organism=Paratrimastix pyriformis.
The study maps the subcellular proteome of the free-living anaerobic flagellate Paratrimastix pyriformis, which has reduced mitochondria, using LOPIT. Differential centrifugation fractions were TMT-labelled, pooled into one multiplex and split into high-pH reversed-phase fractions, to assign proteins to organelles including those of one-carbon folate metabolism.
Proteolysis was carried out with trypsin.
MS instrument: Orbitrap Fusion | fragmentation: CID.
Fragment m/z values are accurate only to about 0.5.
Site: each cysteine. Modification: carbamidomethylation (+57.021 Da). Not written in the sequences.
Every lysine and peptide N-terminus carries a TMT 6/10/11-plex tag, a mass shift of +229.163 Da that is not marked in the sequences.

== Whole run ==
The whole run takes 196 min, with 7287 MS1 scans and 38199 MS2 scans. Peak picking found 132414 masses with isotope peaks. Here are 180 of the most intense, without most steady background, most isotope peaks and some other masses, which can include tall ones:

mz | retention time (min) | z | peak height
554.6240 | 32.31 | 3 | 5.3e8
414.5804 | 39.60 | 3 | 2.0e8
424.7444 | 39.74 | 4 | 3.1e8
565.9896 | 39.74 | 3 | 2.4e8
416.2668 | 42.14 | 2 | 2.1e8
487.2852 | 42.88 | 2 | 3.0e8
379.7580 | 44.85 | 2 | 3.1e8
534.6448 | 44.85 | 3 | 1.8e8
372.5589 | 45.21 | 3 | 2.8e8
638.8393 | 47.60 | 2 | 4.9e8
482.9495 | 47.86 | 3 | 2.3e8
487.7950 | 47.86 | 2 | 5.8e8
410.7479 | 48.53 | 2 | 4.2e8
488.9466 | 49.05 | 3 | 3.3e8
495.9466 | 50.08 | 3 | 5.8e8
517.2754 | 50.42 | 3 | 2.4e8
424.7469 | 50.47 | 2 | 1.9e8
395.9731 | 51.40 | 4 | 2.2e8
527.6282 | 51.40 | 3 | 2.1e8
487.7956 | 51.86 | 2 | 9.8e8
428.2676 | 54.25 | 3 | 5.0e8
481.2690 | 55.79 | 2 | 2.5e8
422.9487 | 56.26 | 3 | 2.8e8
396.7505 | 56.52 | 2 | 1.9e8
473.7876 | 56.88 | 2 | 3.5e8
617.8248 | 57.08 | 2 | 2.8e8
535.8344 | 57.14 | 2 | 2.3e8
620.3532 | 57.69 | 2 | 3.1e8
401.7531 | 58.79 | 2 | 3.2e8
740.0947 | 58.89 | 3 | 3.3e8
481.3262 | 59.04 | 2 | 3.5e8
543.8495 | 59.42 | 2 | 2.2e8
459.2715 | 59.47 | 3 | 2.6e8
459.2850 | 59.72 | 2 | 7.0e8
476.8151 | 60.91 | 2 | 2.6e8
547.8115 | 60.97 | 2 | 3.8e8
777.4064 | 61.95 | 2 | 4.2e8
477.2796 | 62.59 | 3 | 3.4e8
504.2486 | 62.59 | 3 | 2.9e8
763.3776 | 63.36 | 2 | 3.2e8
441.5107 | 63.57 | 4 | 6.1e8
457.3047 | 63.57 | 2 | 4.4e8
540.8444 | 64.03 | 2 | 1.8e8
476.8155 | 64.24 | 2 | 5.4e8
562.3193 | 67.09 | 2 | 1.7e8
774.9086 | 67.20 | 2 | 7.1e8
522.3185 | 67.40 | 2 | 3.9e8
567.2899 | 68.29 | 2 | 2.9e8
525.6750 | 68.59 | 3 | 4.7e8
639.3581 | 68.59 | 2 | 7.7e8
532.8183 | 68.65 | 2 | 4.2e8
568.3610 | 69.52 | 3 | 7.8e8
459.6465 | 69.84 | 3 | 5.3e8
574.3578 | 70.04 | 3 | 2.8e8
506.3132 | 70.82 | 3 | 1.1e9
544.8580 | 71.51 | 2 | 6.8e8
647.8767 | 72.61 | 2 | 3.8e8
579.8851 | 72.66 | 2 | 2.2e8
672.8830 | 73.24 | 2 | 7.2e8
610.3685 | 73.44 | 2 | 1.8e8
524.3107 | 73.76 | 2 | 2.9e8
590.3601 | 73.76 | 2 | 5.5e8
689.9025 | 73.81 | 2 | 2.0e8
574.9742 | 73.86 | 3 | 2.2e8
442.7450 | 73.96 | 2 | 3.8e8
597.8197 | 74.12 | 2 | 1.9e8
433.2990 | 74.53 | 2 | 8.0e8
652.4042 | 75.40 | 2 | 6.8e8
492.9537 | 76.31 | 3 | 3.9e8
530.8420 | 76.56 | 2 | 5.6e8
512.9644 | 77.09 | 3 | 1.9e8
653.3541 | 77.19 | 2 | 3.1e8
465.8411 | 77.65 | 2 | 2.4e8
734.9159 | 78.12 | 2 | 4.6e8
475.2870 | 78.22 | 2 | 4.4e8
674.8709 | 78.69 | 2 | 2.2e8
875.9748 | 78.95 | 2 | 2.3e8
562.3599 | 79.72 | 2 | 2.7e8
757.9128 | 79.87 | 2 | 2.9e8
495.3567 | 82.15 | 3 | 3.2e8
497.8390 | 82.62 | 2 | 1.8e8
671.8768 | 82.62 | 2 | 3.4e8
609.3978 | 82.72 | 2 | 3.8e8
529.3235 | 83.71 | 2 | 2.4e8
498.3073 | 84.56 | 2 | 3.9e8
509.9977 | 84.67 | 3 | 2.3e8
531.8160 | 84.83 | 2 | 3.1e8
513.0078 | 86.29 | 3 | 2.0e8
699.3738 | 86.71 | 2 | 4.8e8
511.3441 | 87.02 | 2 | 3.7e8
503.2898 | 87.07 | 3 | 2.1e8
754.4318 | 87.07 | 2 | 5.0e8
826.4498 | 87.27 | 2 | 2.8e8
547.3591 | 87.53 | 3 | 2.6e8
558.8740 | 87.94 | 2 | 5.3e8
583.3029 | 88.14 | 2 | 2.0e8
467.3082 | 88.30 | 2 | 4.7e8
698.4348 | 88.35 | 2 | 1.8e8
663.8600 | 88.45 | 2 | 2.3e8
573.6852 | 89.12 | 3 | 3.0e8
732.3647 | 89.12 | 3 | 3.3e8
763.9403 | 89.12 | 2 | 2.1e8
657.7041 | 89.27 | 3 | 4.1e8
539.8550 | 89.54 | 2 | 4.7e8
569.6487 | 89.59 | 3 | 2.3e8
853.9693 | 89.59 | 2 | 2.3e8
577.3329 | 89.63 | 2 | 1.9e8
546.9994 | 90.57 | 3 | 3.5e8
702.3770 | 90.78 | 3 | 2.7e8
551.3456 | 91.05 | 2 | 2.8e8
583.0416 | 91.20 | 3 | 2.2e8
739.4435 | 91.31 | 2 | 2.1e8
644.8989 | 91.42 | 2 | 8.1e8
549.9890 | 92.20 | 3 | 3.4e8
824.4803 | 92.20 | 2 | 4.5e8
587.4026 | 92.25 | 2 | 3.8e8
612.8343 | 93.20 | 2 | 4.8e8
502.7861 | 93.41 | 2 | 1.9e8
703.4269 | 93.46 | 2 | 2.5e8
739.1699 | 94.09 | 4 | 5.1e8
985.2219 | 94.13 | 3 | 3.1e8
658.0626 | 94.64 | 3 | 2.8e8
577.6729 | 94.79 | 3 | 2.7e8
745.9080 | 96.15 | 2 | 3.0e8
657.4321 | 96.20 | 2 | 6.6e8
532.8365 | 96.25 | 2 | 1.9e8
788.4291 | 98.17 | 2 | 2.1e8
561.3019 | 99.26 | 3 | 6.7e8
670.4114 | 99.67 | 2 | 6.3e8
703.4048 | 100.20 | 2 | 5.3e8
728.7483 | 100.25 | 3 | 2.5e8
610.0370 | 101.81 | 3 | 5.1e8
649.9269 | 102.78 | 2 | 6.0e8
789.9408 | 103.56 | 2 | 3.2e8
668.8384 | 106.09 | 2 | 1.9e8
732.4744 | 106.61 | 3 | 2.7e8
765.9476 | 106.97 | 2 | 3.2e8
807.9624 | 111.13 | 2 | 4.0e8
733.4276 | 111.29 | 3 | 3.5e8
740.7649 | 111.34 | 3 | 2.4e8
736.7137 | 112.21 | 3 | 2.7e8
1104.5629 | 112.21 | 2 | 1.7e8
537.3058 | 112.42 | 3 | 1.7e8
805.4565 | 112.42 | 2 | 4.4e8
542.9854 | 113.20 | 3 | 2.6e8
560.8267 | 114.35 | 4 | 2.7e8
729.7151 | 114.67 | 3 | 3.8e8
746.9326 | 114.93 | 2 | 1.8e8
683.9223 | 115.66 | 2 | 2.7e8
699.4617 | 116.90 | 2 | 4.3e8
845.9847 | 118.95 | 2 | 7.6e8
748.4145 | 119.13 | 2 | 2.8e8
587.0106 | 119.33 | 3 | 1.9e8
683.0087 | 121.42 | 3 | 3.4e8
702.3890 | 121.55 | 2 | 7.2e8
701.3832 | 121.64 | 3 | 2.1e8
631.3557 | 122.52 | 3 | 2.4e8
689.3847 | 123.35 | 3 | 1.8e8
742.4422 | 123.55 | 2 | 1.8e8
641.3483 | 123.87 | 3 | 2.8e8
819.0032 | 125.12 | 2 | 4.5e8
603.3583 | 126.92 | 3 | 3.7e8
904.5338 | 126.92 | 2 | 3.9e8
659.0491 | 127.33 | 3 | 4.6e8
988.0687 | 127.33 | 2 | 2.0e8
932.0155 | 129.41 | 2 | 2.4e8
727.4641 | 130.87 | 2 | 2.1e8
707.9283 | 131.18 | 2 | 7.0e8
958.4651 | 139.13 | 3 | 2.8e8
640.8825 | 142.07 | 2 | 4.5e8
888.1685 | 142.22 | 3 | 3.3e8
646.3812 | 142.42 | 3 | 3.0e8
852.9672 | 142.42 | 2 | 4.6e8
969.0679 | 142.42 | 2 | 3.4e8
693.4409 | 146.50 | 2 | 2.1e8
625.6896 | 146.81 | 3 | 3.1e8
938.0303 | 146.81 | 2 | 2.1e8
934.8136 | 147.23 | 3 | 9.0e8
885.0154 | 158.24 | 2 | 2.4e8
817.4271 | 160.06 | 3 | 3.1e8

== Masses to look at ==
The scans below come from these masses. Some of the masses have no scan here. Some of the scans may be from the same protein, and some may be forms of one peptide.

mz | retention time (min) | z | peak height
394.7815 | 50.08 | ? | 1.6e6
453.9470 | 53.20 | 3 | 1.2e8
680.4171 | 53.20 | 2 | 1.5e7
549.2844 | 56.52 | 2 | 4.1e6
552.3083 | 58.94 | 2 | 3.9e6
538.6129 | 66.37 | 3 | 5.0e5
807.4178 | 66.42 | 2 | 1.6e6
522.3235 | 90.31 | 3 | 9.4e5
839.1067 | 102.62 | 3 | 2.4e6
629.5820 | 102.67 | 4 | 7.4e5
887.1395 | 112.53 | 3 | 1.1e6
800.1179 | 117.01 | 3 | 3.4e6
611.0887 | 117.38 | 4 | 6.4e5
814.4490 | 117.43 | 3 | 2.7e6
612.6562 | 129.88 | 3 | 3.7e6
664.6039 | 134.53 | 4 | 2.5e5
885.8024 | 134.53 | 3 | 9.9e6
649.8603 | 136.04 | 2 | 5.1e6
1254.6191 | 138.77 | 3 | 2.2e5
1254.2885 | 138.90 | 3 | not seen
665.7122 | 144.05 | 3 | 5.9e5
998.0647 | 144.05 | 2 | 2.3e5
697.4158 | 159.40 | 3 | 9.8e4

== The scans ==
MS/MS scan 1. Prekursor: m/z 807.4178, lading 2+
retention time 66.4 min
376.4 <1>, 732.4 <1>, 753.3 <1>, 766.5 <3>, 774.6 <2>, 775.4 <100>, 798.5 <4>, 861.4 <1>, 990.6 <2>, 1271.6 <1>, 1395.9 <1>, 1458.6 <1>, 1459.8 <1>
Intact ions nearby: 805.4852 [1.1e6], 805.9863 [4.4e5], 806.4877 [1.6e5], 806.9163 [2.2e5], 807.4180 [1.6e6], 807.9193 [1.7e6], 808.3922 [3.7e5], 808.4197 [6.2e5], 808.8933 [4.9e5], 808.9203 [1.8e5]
Peptide candidates:
* LGMSNEEM[+15.9949]TK | probable
Source protein: 60S ribosomal protein L10a (PAPYR_5675, A0ABQ8UKK6)
Peak identities: y1 at 376.4 | b5 at 732.4 | y4 at 753.3 | precursor-H2O^2 at 798.5 | b6 at 861.4 | b7 at 990.6

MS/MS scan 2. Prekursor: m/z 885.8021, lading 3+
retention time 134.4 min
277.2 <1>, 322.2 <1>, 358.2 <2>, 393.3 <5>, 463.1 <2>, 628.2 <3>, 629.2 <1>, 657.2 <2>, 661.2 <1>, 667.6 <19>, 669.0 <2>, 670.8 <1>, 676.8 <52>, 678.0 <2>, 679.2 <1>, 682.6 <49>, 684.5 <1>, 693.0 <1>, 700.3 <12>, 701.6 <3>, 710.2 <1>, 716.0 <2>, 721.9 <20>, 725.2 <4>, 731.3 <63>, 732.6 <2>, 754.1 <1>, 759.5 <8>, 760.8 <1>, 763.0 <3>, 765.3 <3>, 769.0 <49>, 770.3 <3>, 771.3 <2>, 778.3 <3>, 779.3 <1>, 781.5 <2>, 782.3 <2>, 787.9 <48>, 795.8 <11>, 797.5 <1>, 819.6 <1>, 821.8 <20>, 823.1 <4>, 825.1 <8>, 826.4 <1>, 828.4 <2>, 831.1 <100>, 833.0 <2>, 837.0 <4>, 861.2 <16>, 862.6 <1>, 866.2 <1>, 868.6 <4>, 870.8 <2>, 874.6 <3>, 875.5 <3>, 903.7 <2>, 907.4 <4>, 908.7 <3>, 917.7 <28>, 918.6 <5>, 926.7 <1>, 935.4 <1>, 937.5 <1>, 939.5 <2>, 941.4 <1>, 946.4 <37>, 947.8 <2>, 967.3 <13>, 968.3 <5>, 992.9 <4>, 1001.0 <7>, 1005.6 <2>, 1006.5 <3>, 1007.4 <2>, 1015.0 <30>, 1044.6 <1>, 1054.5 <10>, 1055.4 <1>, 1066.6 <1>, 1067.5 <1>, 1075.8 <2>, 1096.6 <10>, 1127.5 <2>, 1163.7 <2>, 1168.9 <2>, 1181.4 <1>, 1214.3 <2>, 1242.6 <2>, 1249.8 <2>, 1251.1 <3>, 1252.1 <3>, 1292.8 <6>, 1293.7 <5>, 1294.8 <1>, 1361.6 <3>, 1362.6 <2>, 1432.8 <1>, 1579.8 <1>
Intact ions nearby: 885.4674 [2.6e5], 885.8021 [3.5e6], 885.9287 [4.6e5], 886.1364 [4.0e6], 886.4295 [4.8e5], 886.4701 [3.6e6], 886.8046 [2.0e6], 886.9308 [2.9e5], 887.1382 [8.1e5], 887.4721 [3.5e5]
Peptide candidates:
* TFNSVEVKPEMIGHYLGEF | secure
Source protein: 40S ribosomal protein S15-3 (PAPYR_5395, A0ABQ8UHZ8)
Peak identities: y5 at 628.2 | y5 13C at 629.2 | b14^3 at 676.8 | b8^2 at 682.6 | b9-H2O^2 at 721.9 | b9^2 or b15^3 at 731.3 | y6 at 765.3 | b16^3 at 769.0 | b5 at 778.3 | b5 13C at 779.3 | b17^3 at 787.9 | b10^2 at 795.8 | b18^3 at 831.1 | b11^2 at 861.2 | b6 at 907.4 | b12-H2O^2 at 908.7 | b12^2 at 917.7 | y14^2 at 939.5 | b13^2 at 946.4 | b7 at 1006.5 | b14^2 at 1015.0 | y11 at 1292.8 | y11 13C at 1293.7

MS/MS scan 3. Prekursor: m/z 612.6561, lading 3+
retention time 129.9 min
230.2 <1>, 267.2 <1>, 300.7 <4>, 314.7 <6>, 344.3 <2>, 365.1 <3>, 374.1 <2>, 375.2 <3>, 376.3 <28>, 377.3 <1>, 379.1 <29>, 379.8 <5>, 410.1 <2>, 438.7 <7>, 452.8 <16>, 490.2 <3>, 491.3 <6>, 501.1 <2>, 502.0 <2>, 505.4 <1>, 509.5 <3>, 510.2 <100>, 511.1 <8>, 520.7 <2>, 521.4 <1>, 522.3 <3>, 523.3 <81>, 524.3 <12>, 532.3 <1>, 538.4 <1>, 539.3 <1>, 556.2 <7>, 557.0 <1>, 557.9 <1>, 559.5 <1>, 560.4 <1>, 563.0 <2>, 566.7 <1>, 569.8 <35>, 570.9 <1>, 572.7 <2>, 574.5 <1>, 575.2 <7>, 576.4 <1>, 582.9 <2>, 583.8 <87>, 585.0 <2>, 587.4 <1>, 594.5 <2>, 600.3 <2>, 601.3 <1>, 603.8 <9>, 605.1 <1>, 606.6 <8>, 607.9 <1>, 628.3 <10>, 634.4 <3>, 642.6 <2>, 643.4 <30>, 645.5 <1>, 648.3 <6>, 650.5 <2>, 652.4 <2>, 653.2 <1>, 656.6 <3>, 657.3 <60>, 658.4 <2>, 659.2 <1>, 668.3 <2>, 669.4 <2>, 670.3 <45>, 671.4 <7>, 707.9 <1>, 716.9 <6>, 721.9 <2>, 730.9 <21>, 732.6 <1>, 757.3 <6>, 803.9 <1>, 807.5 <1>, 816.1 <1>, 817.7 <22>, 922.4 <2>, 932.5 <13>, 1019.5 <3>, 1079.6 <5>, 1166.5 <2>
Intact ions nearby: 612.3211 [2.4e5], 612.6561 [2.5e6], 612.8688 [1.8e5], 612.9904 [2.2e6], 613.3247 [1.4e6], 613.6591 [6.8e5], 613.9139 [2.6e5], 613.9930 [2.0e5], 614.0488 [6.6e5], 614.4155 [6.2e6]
Peptide candidates:
* NFHEFDFFFK | secure
Source protein: UPF0652 protein (PAPYR_5856, A0ABQ8UL75)
Peak identities: b3^2 at 314.7 | y1 at 376.3 | y1 13C at 377.3 | b4^2 at 379.1 | b5^2 at 452.8 | b2 at 491.3 | b6^2 at 510.2 | y2 at 523.3 | y2 13C at 524.3 | b7^2 at 583.8 | b3 at 628.3 | b8-H2O^2 at 648.3 | y3-H2O at 652.4 | b8^2 at 657.3 | y3 at 670.3 | y3 13C at 671.4 | b9-H2O^2 at 721.9 | b9^2 at 730.9 | b4 at 757.3 | y4 at 817.7 | y5 at 932.5 | b6 at 1019.5 | y6 at 1079.6

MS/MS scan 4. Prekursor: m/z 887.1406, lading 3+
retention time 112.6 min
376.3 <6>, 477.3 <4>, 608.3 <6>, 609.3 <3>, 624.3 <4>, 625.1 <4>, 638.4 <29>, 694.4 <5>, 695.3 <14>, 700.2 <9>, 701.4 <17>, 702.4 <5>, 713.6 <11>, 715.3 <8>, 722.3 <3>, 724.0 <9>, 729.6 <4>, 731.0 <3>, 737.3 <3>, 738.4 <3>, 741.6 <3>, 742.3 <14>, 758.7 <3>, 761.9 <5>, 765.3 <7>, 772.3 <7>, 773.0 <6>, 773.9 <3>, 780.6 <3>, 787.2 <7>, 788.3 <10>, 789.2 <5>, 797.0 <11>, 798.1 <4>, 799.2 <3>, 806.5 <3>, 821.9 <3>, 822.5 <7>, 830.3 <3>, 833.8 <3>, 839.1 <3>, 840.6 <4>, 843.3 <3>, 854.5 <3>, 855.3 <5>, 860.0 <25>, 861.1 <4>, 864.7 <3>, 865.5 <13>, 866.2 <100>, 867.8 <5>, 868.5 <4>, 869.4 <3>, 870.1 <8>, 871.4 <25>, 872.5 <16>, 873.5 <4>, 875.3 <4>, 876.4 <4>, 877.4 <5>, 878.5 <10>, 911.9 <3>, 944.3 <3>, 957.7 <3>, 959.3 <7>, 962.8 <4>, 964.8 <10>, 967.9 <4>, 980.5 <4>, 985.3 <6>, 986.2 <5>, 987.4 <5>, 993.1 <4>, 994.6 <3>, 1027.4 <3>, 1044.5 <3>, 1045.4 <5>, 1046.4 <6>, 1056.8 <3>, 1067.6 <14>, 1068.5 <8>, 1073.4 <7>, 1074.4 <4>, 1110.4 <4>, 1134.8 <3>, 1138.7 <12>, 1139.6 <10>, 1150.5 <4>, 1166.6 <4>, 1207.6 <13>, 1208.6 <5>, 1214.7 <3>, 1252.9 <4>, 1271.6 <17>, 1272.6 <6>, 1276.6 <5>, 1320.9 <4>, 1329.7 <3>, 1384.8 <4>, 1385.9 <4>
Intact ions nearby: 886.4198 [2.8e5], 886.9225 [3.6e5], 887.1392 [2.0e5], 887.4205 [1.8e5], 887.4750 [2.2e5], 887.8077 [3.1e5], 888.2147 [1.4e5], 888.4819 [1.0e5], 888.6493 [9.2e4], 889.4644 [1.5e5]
Peptide candidates:
* VLCLGVPVAHLGM[+15.9949]SNEEMTK | probable
Source protein: 60S ribosomal protein L10a (PAPYR_5675, A0ABQ8UKK6)
Peak identities: y1 at 376.3 | y2 at 477.3 | y3 at 608.3 | y3 13C at 609.3 | b10^2 at 638.4 | b11^2 at 695.3 | b5 at 772.3 | y12^2 or b13^2 at 797.0 | y5 at 866.2 | b6 at 871.4 | b6 13C at 872.5 | y6 at 980.5 | b8 or y7 at 1067.6 | b9 at 1138.7 | b9 13C at 1139.6 | y9 at 1271.6 | y9 13C at 1272.6

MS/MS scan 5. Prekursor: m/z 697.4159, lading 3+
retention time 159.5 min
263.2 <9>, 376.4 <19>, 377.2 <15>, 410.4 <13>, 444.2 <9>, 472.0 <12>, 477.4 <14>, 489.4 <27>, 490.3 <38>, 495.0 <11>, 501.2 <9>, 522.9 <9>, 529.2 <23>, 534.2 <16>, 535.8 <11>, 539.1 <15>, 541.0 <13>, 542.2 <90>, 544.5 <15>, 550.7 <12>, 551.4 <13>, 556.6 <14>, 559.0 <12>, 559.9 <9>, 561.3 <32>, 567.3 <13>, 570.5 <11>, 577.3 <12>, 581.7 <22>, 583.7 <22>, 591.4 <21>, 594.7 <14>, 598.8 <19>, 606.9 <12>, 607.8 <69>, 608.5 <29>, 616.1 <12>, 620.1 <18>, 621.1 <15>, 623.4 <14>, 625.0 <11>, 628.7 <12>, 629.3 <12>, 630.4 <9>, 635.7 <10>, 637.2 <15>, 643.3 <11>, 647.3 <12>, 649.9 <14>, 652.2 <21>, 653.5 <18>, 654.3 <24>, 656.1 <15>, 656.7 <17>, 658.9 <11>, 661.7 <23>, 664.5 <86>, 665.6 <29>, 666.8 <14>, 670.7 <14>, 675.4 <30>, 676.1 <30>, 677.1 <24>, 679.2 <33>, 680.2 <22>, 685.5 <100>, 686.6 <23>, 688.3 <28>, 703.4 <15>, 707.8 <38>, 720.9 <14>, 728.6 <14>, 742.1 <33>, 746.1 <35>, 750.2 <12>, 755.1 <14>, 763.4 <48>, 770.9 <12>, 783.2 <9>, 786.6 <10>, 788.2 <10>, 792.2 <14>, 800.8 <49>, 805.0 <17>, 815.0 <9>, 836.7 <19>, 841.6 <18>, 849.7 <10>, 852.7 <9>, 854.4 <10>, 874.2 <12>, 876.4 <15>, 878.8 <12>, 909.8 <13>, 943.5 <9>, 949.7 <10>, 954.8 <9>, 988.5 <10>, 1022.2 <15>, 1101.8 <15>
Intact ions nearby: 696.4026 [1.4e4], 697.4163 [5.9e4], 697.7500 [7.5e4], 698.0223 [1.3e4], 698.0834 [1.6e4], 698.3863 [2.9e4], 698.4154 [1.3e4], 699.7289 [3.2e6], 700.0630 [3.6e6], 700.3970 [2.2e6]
Peptide candidates:
* LAMATLGTLLLSDANK | probable
Source protein: Uncharacterized protein (PAPYR_3921, A0ABQ8UKZ2)
Peak identities: y1 at 376.4 | y2 at 490.3 | b8^2 at 495.0 | b9-H2O^2 at 542.2 | b9^2 at 551.4 | y3 at 561.3 | b10^2 at 607.8 | b11^2 at 664.5 | b12^2 at 707.8 | y5 at 763.4 | b14^2 at 800.8 | y6 at 876.4 | b8 at 988.5 | b9 at 1101.8

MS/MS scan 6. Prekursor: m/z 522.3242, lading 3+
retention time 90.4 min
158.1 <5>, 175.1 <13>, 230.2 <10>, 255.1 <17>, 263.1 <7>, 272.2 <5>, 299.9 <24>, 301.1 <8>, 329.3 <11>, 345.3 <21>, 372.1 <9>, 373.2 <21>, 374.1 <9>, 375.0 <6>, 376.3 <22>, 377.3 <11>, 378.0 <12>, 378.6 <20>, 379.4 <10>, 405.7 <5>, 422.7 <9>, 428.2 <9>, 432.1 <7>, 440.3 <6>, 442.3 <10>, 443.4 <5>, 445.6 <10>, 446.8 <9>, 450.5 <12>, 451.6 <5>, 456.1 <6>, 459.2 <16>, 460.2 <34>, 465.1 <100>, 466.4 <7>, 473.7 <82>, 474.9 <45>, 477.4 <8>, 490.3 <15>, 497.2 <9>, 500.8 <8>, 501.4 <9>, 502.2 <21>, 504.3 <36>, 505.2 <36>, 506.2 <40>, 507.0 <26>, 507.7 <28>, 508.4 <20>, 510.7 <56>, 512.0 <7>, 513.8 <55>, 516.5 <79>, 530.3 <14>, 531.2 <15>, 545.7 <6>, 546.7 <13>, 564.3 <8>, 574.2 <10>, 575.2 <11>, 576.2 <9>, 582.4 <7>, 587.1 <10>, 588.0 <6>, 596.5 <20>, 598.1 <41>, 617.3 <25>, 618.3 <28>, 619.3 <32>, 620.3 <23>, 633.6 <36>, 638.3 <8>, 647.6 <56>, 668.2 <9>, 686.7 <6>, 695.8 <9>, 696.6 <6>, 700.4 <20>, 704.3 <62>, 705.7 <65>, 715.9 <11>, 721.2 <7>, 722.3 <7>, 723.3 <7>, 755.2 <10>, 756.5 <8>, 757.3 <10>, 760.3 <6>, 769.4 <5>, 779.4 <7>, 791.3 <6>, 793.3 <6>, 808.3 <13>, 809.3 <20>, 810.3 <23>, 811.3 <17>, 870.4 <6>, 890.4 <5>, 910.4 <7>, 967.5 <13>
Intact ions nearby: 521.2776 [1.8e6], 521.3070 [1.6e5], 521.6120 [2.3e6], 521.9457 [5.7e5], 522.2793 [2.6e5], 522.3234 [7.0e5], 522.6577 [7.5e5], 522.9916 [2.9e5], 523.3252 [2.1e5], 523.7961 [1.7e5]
Peptide candidates:
* VLRPTMLPGVPR | secure
Source protein: Fatty acyl-CoA synthetase A (PAPYR_5123, A0ABQ8UKW5)
Peak identities: y1-NH3 at 158.1 | y1 at 175.1 | y2-NH3 at 255.1 | y5^2 at 263.1 | y2 at 272.2 | b3^2 at 299.9 | b1 at 329.3 | y4 at 428.2 | b2 at 442.3 | precursor-H2O^3 at 516.5 | b9^2 at 598.1 | y11^2 at 619.3 | y6 at 638.3 | b10^2 at 647.6 | y7 at 769.4 | b5-NH3 at 779.4 | y8 at 870.4 | y9 at 967.5

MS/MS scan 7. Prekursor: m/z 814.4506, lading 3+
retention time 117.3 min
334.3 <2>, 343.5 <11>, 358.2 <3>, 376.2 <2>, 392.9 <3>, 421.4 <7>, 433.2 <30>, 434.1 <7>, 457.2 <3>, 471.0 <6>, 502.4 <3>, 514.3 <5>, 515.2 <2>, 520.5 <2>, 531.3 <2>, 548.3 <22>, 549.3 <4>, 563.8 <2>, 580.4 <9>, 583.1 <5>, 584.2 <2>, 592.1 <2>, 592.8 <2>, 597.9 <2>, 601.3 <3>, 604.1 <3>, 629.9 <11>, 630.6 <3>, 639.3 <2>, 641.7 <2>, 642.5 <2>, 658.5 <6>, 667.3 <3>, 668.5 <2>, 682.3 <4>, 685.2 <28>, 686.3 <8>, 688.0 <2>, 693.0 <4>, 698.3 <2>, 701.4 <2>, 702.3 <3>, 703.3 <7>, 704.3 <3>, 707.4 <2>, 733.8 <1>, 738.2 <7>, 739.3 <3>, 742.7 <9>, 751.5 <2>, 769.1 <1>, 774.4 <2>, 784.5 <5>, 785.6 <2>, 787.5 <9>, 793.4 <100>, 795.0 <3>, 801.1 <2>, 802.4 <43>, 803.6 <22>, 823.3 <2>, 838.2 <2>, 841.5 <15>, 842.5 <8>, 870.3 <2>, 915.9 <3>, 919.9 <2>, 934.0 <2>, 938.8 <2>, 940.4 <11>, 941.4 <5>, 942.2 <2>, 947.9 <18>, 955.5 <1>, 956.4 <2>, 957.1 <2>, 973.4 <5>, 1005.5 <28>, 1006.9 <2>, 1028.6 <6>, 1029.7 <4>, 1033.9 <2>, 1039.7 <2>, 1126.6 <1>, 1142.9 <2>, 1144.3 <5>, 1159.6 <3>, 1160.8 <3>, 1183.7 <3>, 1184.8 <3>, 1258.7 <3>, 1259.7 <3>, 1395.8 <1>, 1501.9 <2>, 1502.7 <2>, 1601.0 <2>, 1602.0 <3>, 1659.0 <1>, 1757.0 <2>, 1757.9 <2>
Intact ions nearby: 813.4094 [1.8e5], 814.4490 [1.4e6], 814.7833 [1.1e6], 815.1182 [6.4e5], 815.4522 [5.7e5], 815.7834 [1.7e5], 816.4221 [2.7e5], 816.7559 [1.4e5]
Peptide candidates:
* NM[+15.9949]IVVPEMVGSVVGVHN[+0.9840]GK | secure
Source protein: 40S ribosomal protein S15-3 (PAPYR_5395, A0ABQ8UHZ8)
Peak identities: y1-H2O at 358.2 | y1 at 376.2 | y6^2 at 421.4 | y2 at 433.2 | y2 13C at 434.1 | y3 at 548.3 | y3 13C at 549.3 | y15^3 or b8^2 at 580.4 | b9^2 at 629.9 | b10^2 at 658.5 | y4-H2O at 667.3 | y4 at 685.2 | b11-H2O^2 at 693.0 | b4 at 703.3 | b4 13C at 704.3 | b13^2 at 801.1 | b5 at 802.4 | b5 13C at 803.6 | y6 at 841.5 | y6 13C at 842.5 | y7 at 940.4 | y7 13C at 941.4 | b16^2 at 947.9 | b17^2 at 1005.5 | b7 at 1028.6 | b7 13C at 1029.7 | y9 at 1126.6 | b8 at 1159.6 | y10 at 1183.7 | y10 13C at 1184.8 | b9 at 1258.7 | b9 13C at 1259.7

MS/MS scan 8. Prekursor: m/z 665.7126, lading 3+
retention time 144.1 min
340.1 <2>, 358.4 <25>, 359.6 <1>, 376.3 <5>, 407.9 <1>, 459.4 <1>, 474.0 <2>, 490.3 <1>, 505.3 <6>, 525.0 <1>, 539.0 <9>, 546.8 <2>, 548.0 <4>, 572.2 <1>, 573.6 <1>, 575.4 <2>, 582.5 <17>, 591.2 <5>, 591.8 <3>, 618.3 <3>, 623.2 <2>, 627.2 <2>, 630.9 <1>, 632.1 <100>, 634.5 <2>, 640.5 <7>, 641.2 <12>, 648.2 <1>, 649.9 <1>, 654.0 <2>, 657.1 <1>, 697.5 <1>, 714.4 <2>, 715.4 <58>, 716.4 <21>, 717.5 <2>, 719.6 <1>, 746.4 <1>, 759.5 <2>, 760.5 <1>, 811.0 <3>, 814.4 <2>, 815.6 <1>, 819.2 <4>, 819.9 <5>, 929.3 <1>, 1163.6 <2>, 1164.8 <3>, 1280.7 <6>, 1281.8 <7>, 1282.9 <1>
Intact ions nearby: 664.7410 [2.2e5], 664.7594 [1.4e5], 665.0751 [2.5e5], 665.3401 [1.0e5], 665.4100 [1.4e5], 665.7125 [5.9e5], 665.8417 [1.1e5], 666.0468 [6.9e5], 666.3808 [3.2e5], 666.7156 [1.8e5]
Peptide candidates:
* LPDFTGSFSVPLEK | probable
Source protein: Spp2/MOS2 G-patch domain-containing protein (PAPYR_912, A0ABQ8UY36)
Peak identities: y4^2 or y1-H2O at 358.4 | y1 at 376.3 | y2 at 505.3 | b8-H2O^2 at 539.0 | b8^2 at 548.0 | b9-H2O^2 at 582.5 | b9^2 at 591.2 | y3 at 618.3 | b10-H2O^2 at 632.1 | b10^2 at 641.2 | y4 at 715.4 | y4 13C at 716.4 | b9-H2O at 1163.6 | b10 at 1280.7

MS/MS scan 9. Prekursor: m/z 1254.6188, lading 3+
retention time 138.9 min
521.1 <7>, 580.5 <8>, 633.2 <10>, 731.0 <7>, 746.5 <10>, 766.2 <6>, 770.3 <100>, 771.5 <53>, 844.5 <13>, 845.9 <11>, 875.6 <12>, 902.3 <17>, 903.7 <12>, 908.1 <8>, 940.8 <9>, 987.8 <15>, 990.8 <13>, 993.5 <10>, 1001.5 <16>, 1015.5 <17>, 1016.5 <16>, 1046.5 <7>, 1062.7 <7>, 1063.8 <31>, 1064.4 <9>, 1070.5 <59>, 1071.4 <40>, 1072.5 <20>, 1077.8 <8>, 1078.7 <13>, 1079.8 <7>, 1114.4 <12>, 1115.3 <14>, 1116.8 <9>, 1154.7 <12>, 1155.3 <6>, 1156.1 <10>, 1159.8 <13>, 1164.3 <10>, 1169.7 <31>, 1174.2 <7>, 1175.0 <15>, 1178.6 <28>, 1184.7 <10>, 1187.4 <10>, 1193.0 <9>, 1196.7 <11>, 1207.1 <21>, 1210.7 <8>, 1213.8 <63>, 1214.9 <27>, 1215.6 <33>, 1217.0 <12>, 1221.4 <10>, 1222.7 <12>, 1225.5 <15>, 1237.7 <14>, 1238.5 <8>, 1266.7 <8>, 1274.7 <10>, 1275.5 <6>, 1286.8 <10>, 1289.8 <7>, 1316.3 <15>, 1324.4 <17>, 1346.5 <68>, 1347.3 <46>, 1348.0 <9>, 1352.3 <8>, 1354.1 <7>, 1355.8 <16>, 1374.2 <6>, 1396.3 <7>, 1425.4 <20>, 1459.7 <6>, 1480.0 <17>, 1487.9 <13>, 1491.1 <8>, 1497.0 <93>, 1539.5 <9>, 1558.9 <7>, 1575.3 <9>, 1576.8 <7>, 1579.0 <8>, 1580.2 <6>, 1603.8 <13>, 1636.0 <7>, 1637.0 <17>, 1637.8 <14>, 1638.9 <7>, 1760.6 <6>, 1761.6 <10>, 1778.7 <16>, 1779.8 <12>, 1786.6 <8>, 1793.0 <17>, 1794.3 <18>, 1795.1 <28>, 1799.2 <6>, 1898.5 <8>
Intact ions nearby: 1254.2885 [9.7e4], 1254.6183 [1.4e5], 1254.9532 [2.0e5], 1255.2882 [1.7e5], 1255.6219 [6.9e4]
Peptide candidates:
* TMNGLVGLVVPNPDGVAHWCQTN[+0.9840]GQDPALAQDR with an M+1 precursor | probable
Source protein: Fatty acyl-CoA synthetase A (PAPYR_5123, A0ABQ8UKW5)
Peak identities: b4 or y16^3 at 633.2 | b5 at 746.5 | y7 at 770.3 | y7 13C at 771.5 | b18^2 at 1001.5 | b8 at 1015.5 | y10 at 1070.5 | y10 13C at 1071.4 | b20^2 at 1174.2 | b10-NH3 at 1196.7 | b10 at 1213.8 | b10 13C at 1214.9 | y22-H2O^2 at 1217.0 | y23^2 at 1274.7 | b23^2 at 1346.5 | b29^2 or b14 at 1637.0 | b16 at 1793.0 | b32^2 at 1794.3

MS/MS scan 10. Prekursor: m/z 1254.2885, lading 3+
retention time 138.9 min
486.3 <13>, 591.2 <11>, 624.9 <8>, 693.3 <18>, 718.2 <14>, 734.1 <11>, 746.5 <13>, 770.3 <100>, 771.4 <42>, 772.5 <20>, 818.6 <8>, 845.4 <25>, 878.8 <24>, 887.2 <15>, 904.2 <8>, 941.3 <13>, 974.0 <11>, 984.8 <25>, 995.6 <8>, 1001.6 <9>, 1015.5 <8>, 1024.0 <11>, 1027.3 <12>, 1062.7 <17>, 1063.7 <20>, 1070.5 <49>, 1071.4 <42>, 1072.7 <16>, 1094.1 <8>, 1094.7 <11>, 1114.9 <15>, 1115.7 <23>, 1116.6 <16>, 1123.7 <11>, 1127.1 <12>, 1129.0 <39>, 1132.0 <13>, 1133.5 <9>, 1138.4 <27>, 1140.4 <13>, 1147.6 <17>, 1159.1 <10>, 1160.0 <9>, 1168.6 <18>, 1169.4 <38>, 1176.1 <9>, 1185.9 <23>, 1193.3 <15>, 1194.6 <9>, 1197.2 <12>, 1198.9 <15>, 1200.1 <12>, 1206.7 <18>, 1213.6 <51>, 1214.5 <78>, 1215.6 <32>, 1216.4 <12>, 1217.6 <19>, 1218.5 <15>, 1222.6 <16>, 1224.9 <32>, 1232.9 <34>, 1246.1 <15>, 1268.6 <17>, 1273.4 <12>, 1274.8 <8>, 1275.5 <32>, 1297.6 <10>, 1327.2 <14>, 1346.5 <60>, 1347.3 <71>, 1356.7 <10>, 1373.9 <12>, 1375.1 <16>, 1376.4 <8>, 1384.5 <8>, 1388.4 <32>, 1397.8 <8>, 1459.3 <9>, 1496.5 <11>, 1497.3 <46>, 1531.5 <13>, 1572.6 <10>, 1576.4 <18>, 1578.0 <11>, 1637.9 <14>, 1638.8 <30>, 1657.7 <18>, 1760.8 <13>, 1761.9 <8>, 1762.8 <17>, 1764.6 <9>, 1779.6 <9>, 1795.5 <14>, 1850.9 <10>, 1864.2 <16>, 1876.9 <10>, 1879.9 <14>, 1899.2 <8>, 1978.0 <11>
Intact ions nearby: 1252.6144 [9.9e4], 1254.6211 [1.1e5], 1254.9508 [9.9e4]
Peptide candidates:
* TMNGLVGLVVPNPDGVAHWCQTN[+0.9840]GQDPALAQDR | probable
Source protein: Fatty acyl-CoA synthetase A (PAPYR_5123, A0ABQ8UKW5)
Peak identities: b5 at 746.5 | y7 at 770.3 | y7 13C at 771.4 | b6 at 845.4 | y17^2 at 984.8 | b8 at 1015.5 | y30^3 or y19^2 at 1062.7 | y10 at 1070.5 | y10 13C at 1071.4 | b19^2 at 1094.1 | y21^2 at 1169.4 | b10 at 1213.6 | y12-H2O at 1268.6 | y23^2 at 1274.8 | b23^2 at 1346.5 | y25^2 at 1373.9 | b24^2 at 1375.1 | y13-NH3 at 1397.8 | b26^2 at 1496.5 | y15 at 1760.8 | y15 13C at 1761.9

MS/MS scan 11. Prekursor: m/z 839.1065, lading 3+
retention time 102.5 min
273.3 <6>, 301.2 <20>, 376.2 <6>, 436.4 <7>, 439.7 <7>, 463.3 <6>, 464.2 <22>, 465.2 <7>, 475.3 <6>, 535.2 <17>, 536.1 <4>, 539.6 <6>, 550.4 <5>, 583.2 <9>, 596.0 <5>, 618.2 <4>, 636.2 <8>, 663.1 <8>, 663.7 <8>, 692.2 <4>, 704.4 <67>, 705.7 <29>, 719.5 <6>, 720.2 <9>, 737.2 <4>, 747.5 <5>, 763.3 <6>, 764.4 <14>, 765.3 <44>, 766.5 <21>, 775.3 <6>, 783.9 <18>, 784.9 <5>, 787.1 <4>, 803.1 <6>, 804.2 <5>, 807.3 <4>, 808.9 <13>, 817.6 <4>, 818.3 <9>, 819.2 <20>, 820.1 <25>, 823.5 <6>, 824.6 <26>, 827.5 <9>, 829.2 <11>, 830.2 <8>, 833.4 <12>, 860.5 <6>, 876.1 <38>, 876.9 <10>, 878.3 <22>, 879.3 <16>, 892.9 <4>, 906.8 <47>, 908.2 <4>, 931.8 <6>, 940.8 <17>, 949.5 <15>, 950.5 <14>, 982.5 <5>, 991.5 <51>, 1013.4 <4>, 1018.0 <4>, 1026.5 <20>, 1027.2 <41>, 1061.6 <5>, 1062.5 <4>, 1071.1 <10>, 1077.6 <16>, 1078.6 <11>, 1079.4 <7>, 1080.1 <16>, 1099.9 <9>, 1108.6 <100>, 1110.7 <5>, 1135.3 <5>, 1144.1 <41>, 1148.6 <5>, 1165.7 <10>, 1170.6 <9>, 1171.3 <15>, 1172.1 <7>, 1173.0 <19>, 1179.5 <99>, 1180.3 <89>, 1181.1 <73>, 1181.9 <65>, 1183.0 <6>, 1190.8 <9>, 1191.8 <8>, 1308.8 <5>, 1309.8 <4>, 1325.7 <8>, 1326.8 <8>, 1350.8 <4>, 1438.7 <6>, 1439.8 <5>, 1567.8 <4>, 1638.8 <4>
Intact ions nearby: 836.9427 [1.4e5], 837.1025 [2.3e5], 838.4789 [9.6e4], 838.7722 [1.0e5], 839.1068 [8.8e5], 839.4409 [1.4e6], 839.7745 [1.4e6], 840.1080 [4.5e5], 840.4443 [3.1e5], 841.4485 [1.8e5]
Peptide candidates:
* AYATELAQLCSSMRPGSSK | secure
Source protein: Fatty acyl-CoA synthetase A (PAPYR_5123, A0ABQ8UKW5)
Peak identities: b1 at 301.2 | y1 at 376.2 | y2 at 463.3 | b2 at 464.2 | b2 13C at 465.2 | b3 at 535.2 | b3 13C at 536.1 | y3 at 550.4 | y9^2 at 583.2 | b9^2 at 596.0 | b4-H2O at 618.2 | b4 at 636.2 | y5 at 704.4 | b11^2 at 719.5 | y11^2 at 720.2 | b5 at 765.3 | b5 13C at 766.5 | y12^2 at 783.9 | y13^2 or b13-H2O^2 at 819.2 | precursor-H2O^3 at 833.4 | y6 at 860.5 | y14^2 at 876.1 | b14^2 at 906.8 | y15^2 at 940.8 | b7 at 949.5 | y7 at 991.5 | y17^2 at 1026.5 | b17^2 at 1027.2 | b8 at 1077.6 | y9-NH3 at 1148.6 | y9 at 1165.7 | y10 at 1325.7 | y10 13C at 1326.8 | y11 at 1438.7 | y11 13C at 1439.8

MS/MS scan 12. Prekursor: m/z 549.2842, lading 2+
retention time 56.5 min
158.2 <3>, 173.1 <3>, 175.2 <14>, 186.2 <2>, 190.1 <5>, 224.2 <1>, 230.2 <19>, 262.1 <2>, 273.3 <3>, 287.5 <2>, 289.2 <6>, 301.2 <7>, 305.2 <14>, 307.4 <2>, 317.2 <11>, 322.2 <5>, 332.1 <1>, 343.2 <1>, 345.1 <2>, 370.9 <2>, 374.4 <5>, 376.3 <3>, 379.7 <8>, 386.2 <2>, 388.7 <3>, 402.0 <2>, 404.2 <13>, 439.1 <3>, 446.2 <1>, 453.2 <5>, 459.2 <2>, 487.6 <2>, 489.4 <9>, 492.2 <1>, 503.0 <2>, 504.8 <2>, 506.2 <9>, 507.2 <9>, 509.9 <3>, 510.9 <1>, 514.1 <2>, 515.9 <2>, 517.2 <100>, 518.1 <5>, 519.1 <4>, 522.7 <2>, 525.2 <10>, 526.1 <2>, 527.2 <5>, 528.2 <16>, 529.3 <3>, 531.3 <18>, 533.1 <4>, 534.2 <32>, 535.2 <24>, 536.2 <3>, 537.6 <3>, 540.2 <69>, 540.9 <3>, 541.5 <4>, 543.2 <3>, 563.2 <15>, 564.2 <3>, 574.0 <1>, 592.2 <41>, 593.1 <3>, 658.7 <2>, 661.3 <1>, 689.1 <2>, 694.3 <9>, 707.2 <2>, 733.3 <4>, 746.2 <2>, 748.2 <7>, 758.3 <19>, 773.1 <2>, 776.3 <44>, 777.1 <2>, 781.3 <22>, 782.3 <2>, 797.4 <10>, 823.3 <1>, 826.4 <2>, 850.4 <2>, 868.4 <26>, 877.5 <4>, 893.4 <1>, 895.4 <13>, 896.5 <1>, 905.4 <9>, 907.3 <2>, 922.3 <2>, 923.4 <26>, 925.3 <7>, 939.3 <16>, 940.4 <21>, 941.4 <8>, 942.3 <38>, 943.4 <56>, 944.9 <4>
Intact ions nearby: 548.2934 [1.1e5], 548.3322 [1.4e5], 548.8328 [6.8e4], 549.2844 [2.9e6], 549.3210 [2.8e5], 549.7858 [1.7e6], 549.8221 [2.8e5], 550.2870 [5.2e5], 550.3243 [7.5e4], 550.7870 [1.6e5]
Peptide candidates:
* SSMGPSFR | secure
Source protein: 60S ribosomal protein L10a (PAPYR_5675, A0ABQ8UKK6)
Peak identities: y1 at 175.2 | a1 at 289.2 | b1 at 317.2 | y2 at 322.2 | b2-H2O at 386.2 | b2 at 404.2 | y4 at 506.2 | a3 at 507.2 | b3-H2O at 517.2 | b3-H2O 13C at 518.1 | b3 at 535.2 | b3 13C at 536.2 | precursor-H2O^2 at 540.2 | y5 at 563.2 | y5 13C at 564.2 | b4 at 592.2 | b4 13C at 593.1 | y6 at 694.3 | b6-H2O at 758.3 | b6 at 776.3 | b6 13C at 777.1 | y7 at 781.3 | y7 13C at 782.3 | a7 at 895.4 | b7-H2O at 905.4 | b7 at 923.4

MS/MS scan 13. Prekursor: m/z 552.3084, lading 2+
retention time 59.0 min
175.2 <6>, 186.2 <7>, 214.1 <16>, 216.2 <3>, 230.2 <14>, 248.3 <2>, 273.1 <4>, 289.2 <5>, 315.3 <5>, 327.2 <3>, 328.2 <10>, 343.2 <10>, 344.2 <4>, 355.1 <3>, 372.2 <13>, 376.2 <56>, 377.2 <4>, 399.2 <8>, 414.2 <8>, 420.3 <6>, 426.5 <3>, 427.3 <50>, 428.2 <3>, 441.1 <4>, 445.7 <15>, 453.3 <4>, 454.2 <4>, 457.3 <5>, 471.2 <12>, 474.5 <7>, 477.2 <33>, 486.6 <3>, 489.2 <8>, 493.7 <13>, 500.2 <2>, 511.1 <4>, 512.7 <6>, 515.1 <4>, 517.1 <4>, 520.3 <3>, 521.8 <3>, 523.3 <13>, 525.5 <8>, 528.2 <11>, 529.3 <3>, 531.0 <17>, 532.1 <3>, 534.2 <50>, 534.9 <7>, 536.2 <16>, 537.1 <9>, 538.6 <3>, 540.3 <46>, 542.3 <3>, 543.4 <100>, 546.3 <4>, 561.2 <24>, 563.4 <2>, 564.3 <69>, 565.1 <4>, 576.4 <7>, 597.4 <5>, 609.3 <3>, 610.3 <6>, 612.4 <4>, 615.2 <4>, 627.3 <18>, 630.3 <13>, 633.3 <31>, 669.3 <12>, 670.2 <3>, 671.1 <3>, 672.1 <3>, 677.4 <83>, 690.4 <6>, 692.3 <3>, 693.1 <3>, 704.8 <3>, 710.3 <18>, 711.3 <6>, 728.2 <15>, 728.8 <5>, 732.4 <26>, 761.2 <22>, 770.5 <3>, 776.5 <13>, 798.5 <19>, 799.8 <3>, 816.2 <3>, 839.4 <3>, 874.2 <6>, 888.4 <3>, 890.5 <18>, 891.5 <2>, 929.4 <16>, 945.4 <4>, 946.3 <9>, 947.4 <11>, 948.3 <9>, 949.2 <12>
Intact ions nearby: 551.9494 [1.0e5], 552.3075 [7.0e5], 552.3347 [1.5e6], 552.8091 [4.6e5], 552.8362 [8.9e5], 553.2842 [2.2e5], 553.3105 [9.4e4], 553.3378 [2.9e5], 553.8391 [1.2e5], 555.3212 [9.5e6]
Peptide candidates:
* LAESPAMR | secure
Source protein: UPF0652 protein (PAPYR_5856, A0ABQ8UL75)
Peak identities: y1 at 175.2 | a1 at 315.3 | b1 at 343.2 | b2 at 414.2 | precursor-H2O^2 at 543.4 | y5 at 561.2 | b4-H2O at 612.4 | b4 at 630.3 | y7 at 761.2 | b6 at 798.5 | b7 at 929.4

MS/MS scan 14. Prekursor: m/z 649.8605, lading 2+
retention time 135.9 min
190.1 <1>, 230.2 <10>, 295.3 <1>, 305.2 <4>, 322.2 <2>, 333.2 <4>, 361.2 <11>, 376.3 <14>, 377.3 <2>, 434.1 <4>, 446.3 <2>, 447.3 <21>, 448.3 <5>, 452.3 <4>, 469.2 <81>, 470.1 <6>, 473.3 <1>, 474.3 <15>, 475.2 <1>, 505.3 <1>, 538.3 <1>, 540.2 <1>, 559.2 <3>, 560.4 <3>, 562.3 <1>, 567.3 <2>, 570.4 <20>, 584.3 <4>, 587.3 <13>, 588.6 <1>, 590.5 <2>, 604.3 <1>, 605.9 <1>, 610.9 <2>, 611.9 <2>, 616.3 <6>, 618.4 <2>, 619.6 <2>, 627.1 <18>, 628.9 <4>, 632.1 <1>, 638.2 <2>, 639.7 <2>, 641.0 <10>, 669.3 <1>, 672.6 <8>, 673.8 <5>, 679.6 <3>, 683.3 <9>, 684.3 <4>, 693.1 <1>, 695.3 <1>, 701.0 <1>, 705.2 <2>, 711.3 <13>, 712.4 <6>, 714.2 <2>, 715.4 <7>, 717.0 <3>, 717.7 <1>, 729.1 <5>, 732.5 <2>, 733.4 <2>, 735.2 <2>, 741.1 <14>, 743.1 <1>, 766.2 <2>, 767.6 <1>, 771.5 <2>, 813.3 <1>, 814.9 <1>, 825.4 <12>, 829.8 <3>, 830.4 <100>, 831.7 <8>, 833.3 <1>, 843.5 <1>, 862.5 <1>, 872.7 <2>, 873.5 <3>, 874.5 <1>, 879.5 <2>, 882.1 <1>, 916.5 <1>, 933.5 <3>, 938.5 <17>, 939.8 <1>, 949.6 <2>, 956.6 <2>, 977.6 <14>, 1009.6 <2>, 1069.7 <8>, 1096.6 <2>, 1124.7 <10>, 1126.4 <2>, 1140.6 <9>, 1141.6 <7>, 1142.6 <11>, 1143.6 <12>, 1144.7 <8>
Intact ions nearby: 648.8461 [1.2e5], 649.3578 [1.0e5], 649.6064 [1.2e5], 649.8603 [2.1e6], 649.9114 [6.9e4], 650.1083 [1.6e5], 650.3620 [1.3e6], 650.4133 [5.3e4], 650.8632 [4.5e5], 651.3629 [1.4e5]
Peptide candidates:
* MILQDFFR | secure
Source protein: UPF0652 protein (PAPYR_5856, A0ABQ8UL75)
Peak identities: y2-NH3 at 305.2 | a1 at 333.2 | b1 at 361.2 | a2 at 446.3 | y3-NH3 at 452.3 | y3 at 469.2 | y3 13C at 470.1 | b2 at 474.3 | b2 13C at 475.2 | y4 at 584.3 | b3 at 587.3 | precursor-H2O^2 at 641.0 | b4 at 715.4 | y6 at 825.4 | b5 at 830.4 | y7 at 938.5 | b6 at 977.6 | a7 at 1096.6

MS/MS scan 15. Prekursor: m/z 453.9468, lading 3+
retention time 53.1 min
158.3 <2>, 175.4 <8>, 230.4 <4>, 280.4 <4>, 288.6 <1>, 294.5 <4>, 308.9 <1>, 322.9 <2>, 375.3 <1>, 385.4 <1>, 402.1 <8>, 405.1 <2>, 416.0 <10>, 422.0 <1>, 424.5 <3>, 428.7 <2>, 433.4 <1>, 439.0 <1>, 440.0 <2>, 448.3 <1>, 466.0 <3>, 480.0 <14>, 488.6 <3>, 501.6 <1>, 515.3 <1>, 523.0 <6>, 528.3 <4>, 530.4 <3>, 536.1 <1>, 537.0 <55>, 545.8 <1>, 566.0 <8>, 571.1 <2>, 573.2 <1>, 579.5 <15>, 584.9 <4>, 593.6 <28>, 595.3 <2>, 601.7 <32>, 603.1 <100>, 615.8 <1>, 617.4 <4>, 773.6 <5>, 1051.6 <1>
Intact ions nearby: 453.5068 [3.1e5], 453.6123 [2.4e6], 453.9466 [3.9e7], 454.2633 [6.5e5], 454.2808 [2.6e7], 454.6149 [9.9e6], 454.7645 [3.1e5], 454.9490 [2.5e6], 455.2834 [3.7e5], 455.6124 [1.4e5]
Peptide candidates:
* KGWQNIR | secure
Source protein: 60S ribosomal protein L10a (PAPYR_5675, A0ABQ8UKK6)
Peak identities: y1 at 175.4 | b1^2 at 294.5 | b2^2 at 322.9 | b3^2 at 416.0 | b4^2 at 480.0 | y4 at 530.4 | b5^2 at 537.0 | b6^2 at 593.6 | y6 at 773.6

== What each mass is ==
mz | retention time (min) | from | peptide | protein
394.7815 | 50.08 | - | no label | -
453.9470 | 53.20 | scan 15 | KGWQNIR | 60S ribosomal protein L10a (A0ABQ8UKK6)
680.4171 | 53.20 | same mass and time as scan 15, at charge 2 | KGWQNIR | 60S ribosomal protein L10a (A0ABQ8UKK6)
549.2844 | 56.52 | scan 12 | SSMGPSFR | 60S ribosomal protein L10a (A0ABQ8UKK6)
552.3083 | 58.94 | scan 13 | LAESPAMR | UPF0652 protein (A0ABQ8UL75)
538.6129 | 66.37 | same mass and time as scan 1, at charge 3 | LGMSNEEM[+15.9949]TK | 60S ribosomal protein L10a (A0ABQ8UKK6)
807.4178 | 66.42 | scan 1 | LGMSNEEM[+15.9949]TK | 60S ribosomal protein L10a (A0ABQ8UKK6)
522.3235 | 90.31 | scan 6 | VLRPTMLPGVPR | Fatty acyl-CoA synthetase A (A0ABQ8UKW5)
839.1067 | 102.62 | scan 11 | AYATELAQLCSSMRPGSSK | Fatty acyl-CoA synthetase A (A0ABQ8UKW5)
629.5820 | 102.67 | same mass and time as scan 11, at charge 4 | AYATELAQLCSSMRPGSSK | Fatty acyl-CoA synthetase A (A0ABQ8UKW5)
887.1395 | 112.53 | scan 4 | VLCLGVPVAHLGM[+15.9949]SNEEMTK | 60S ribosomal protein L10a (A0ABQ8UKK6)
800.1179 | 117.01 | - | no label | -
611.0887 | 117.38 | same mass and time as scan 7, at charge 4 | NM[+15.9949]IVVPEMVGSVVGVHN[+0.9840]GK | 40S ribosomal protein S15-3 (A0ABQ8UHZ8)
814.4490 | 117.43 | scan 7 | NM[+15.9949]IVVPEMVGSVVGVHN[+0.9840]GK | 40S ribosomal protein S15-3 (A0ABQ8UHZ8)
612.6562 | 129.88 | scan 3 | NFHEFDFFFK | UPF0652 protein (A0ABQ8UL75)
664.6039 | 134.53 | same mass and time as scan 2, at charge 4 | TFNSVEVKPEMIGHYLGEF | 40S ribosomal protein S15-3 (A0ABQ8UHZ8)
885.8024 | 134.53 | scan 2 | TFNSVEVKPEMIGHYLGEF | 40S ribosomal protein S15-3 (A0ABQ8UHZ8)
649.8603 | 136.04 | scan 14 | MILQDFFR | UPF0652 protein (A0ABQ8UL75)
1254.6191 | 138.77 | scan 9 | TMNGLVGLVVPNPDGVAHWCQTN[+0.9840]GQDPALAQDR with an M+1 precursor | Fatty acyl-CoA synthetase A (A0ABQ8UKW5)
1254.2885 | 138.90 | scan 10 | TMNGLVGLVVPNPDGVAHWCQTN[+0.9840]GQDPALAQDR | Fatty acyl-CoA synthetase A (A0ABQ8UKW5)
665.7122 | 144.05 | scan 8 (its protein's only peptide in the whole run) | LPDFTGSFSVPLEK | Spp2/MOS2 G-patch domain-containing protein (A0ABQ8UY36) (rests on one peptide)
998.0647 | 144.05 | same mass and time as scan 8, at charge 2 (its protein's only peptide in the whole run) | LPDFTGSFSVPLEK | Spp2/MOS2 G-patch domain-containing protein (A0ABQ8UY36) (rests on one peptide)
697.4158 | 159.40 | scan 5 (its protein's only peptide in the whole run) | LAMATLGTLLLSDANK | Uncharacterized protein (A0ABQ8UKZ2) (rests on one peptide)

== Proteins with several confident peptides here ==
- Scans 1, 4, 12 and 15: 4 peptides of 60S ribosomal protein L10a (PAPYR_5675, A0ABQ8UKK6). These scans cover residues 166-185, 200-206 and 212-219 of its 221 residues.
- Scans 2 and 7: 2 peptides of 40S ribosomal protein S15-3 (PAPYR_5395, A0ABQ8UHZ8). These scans cover residues 100-137 of its 163 residues.
- Scans 3, 13 and 14: 3 peptides of UPF0652 protein (PAPYR_5856, A0ABQ8UL75). These scans cover residues 236-245, 535-542 and 558-565 of its 618 residues.
- Scans 6, 9, 10 and 11: 3 peptides of Fatty acyl-CoA synthetase A (PAPYR_5123, A0ABQ8UKW5). These scans cover residues 316-327, 585-617 and 680-698 of its 706 residues.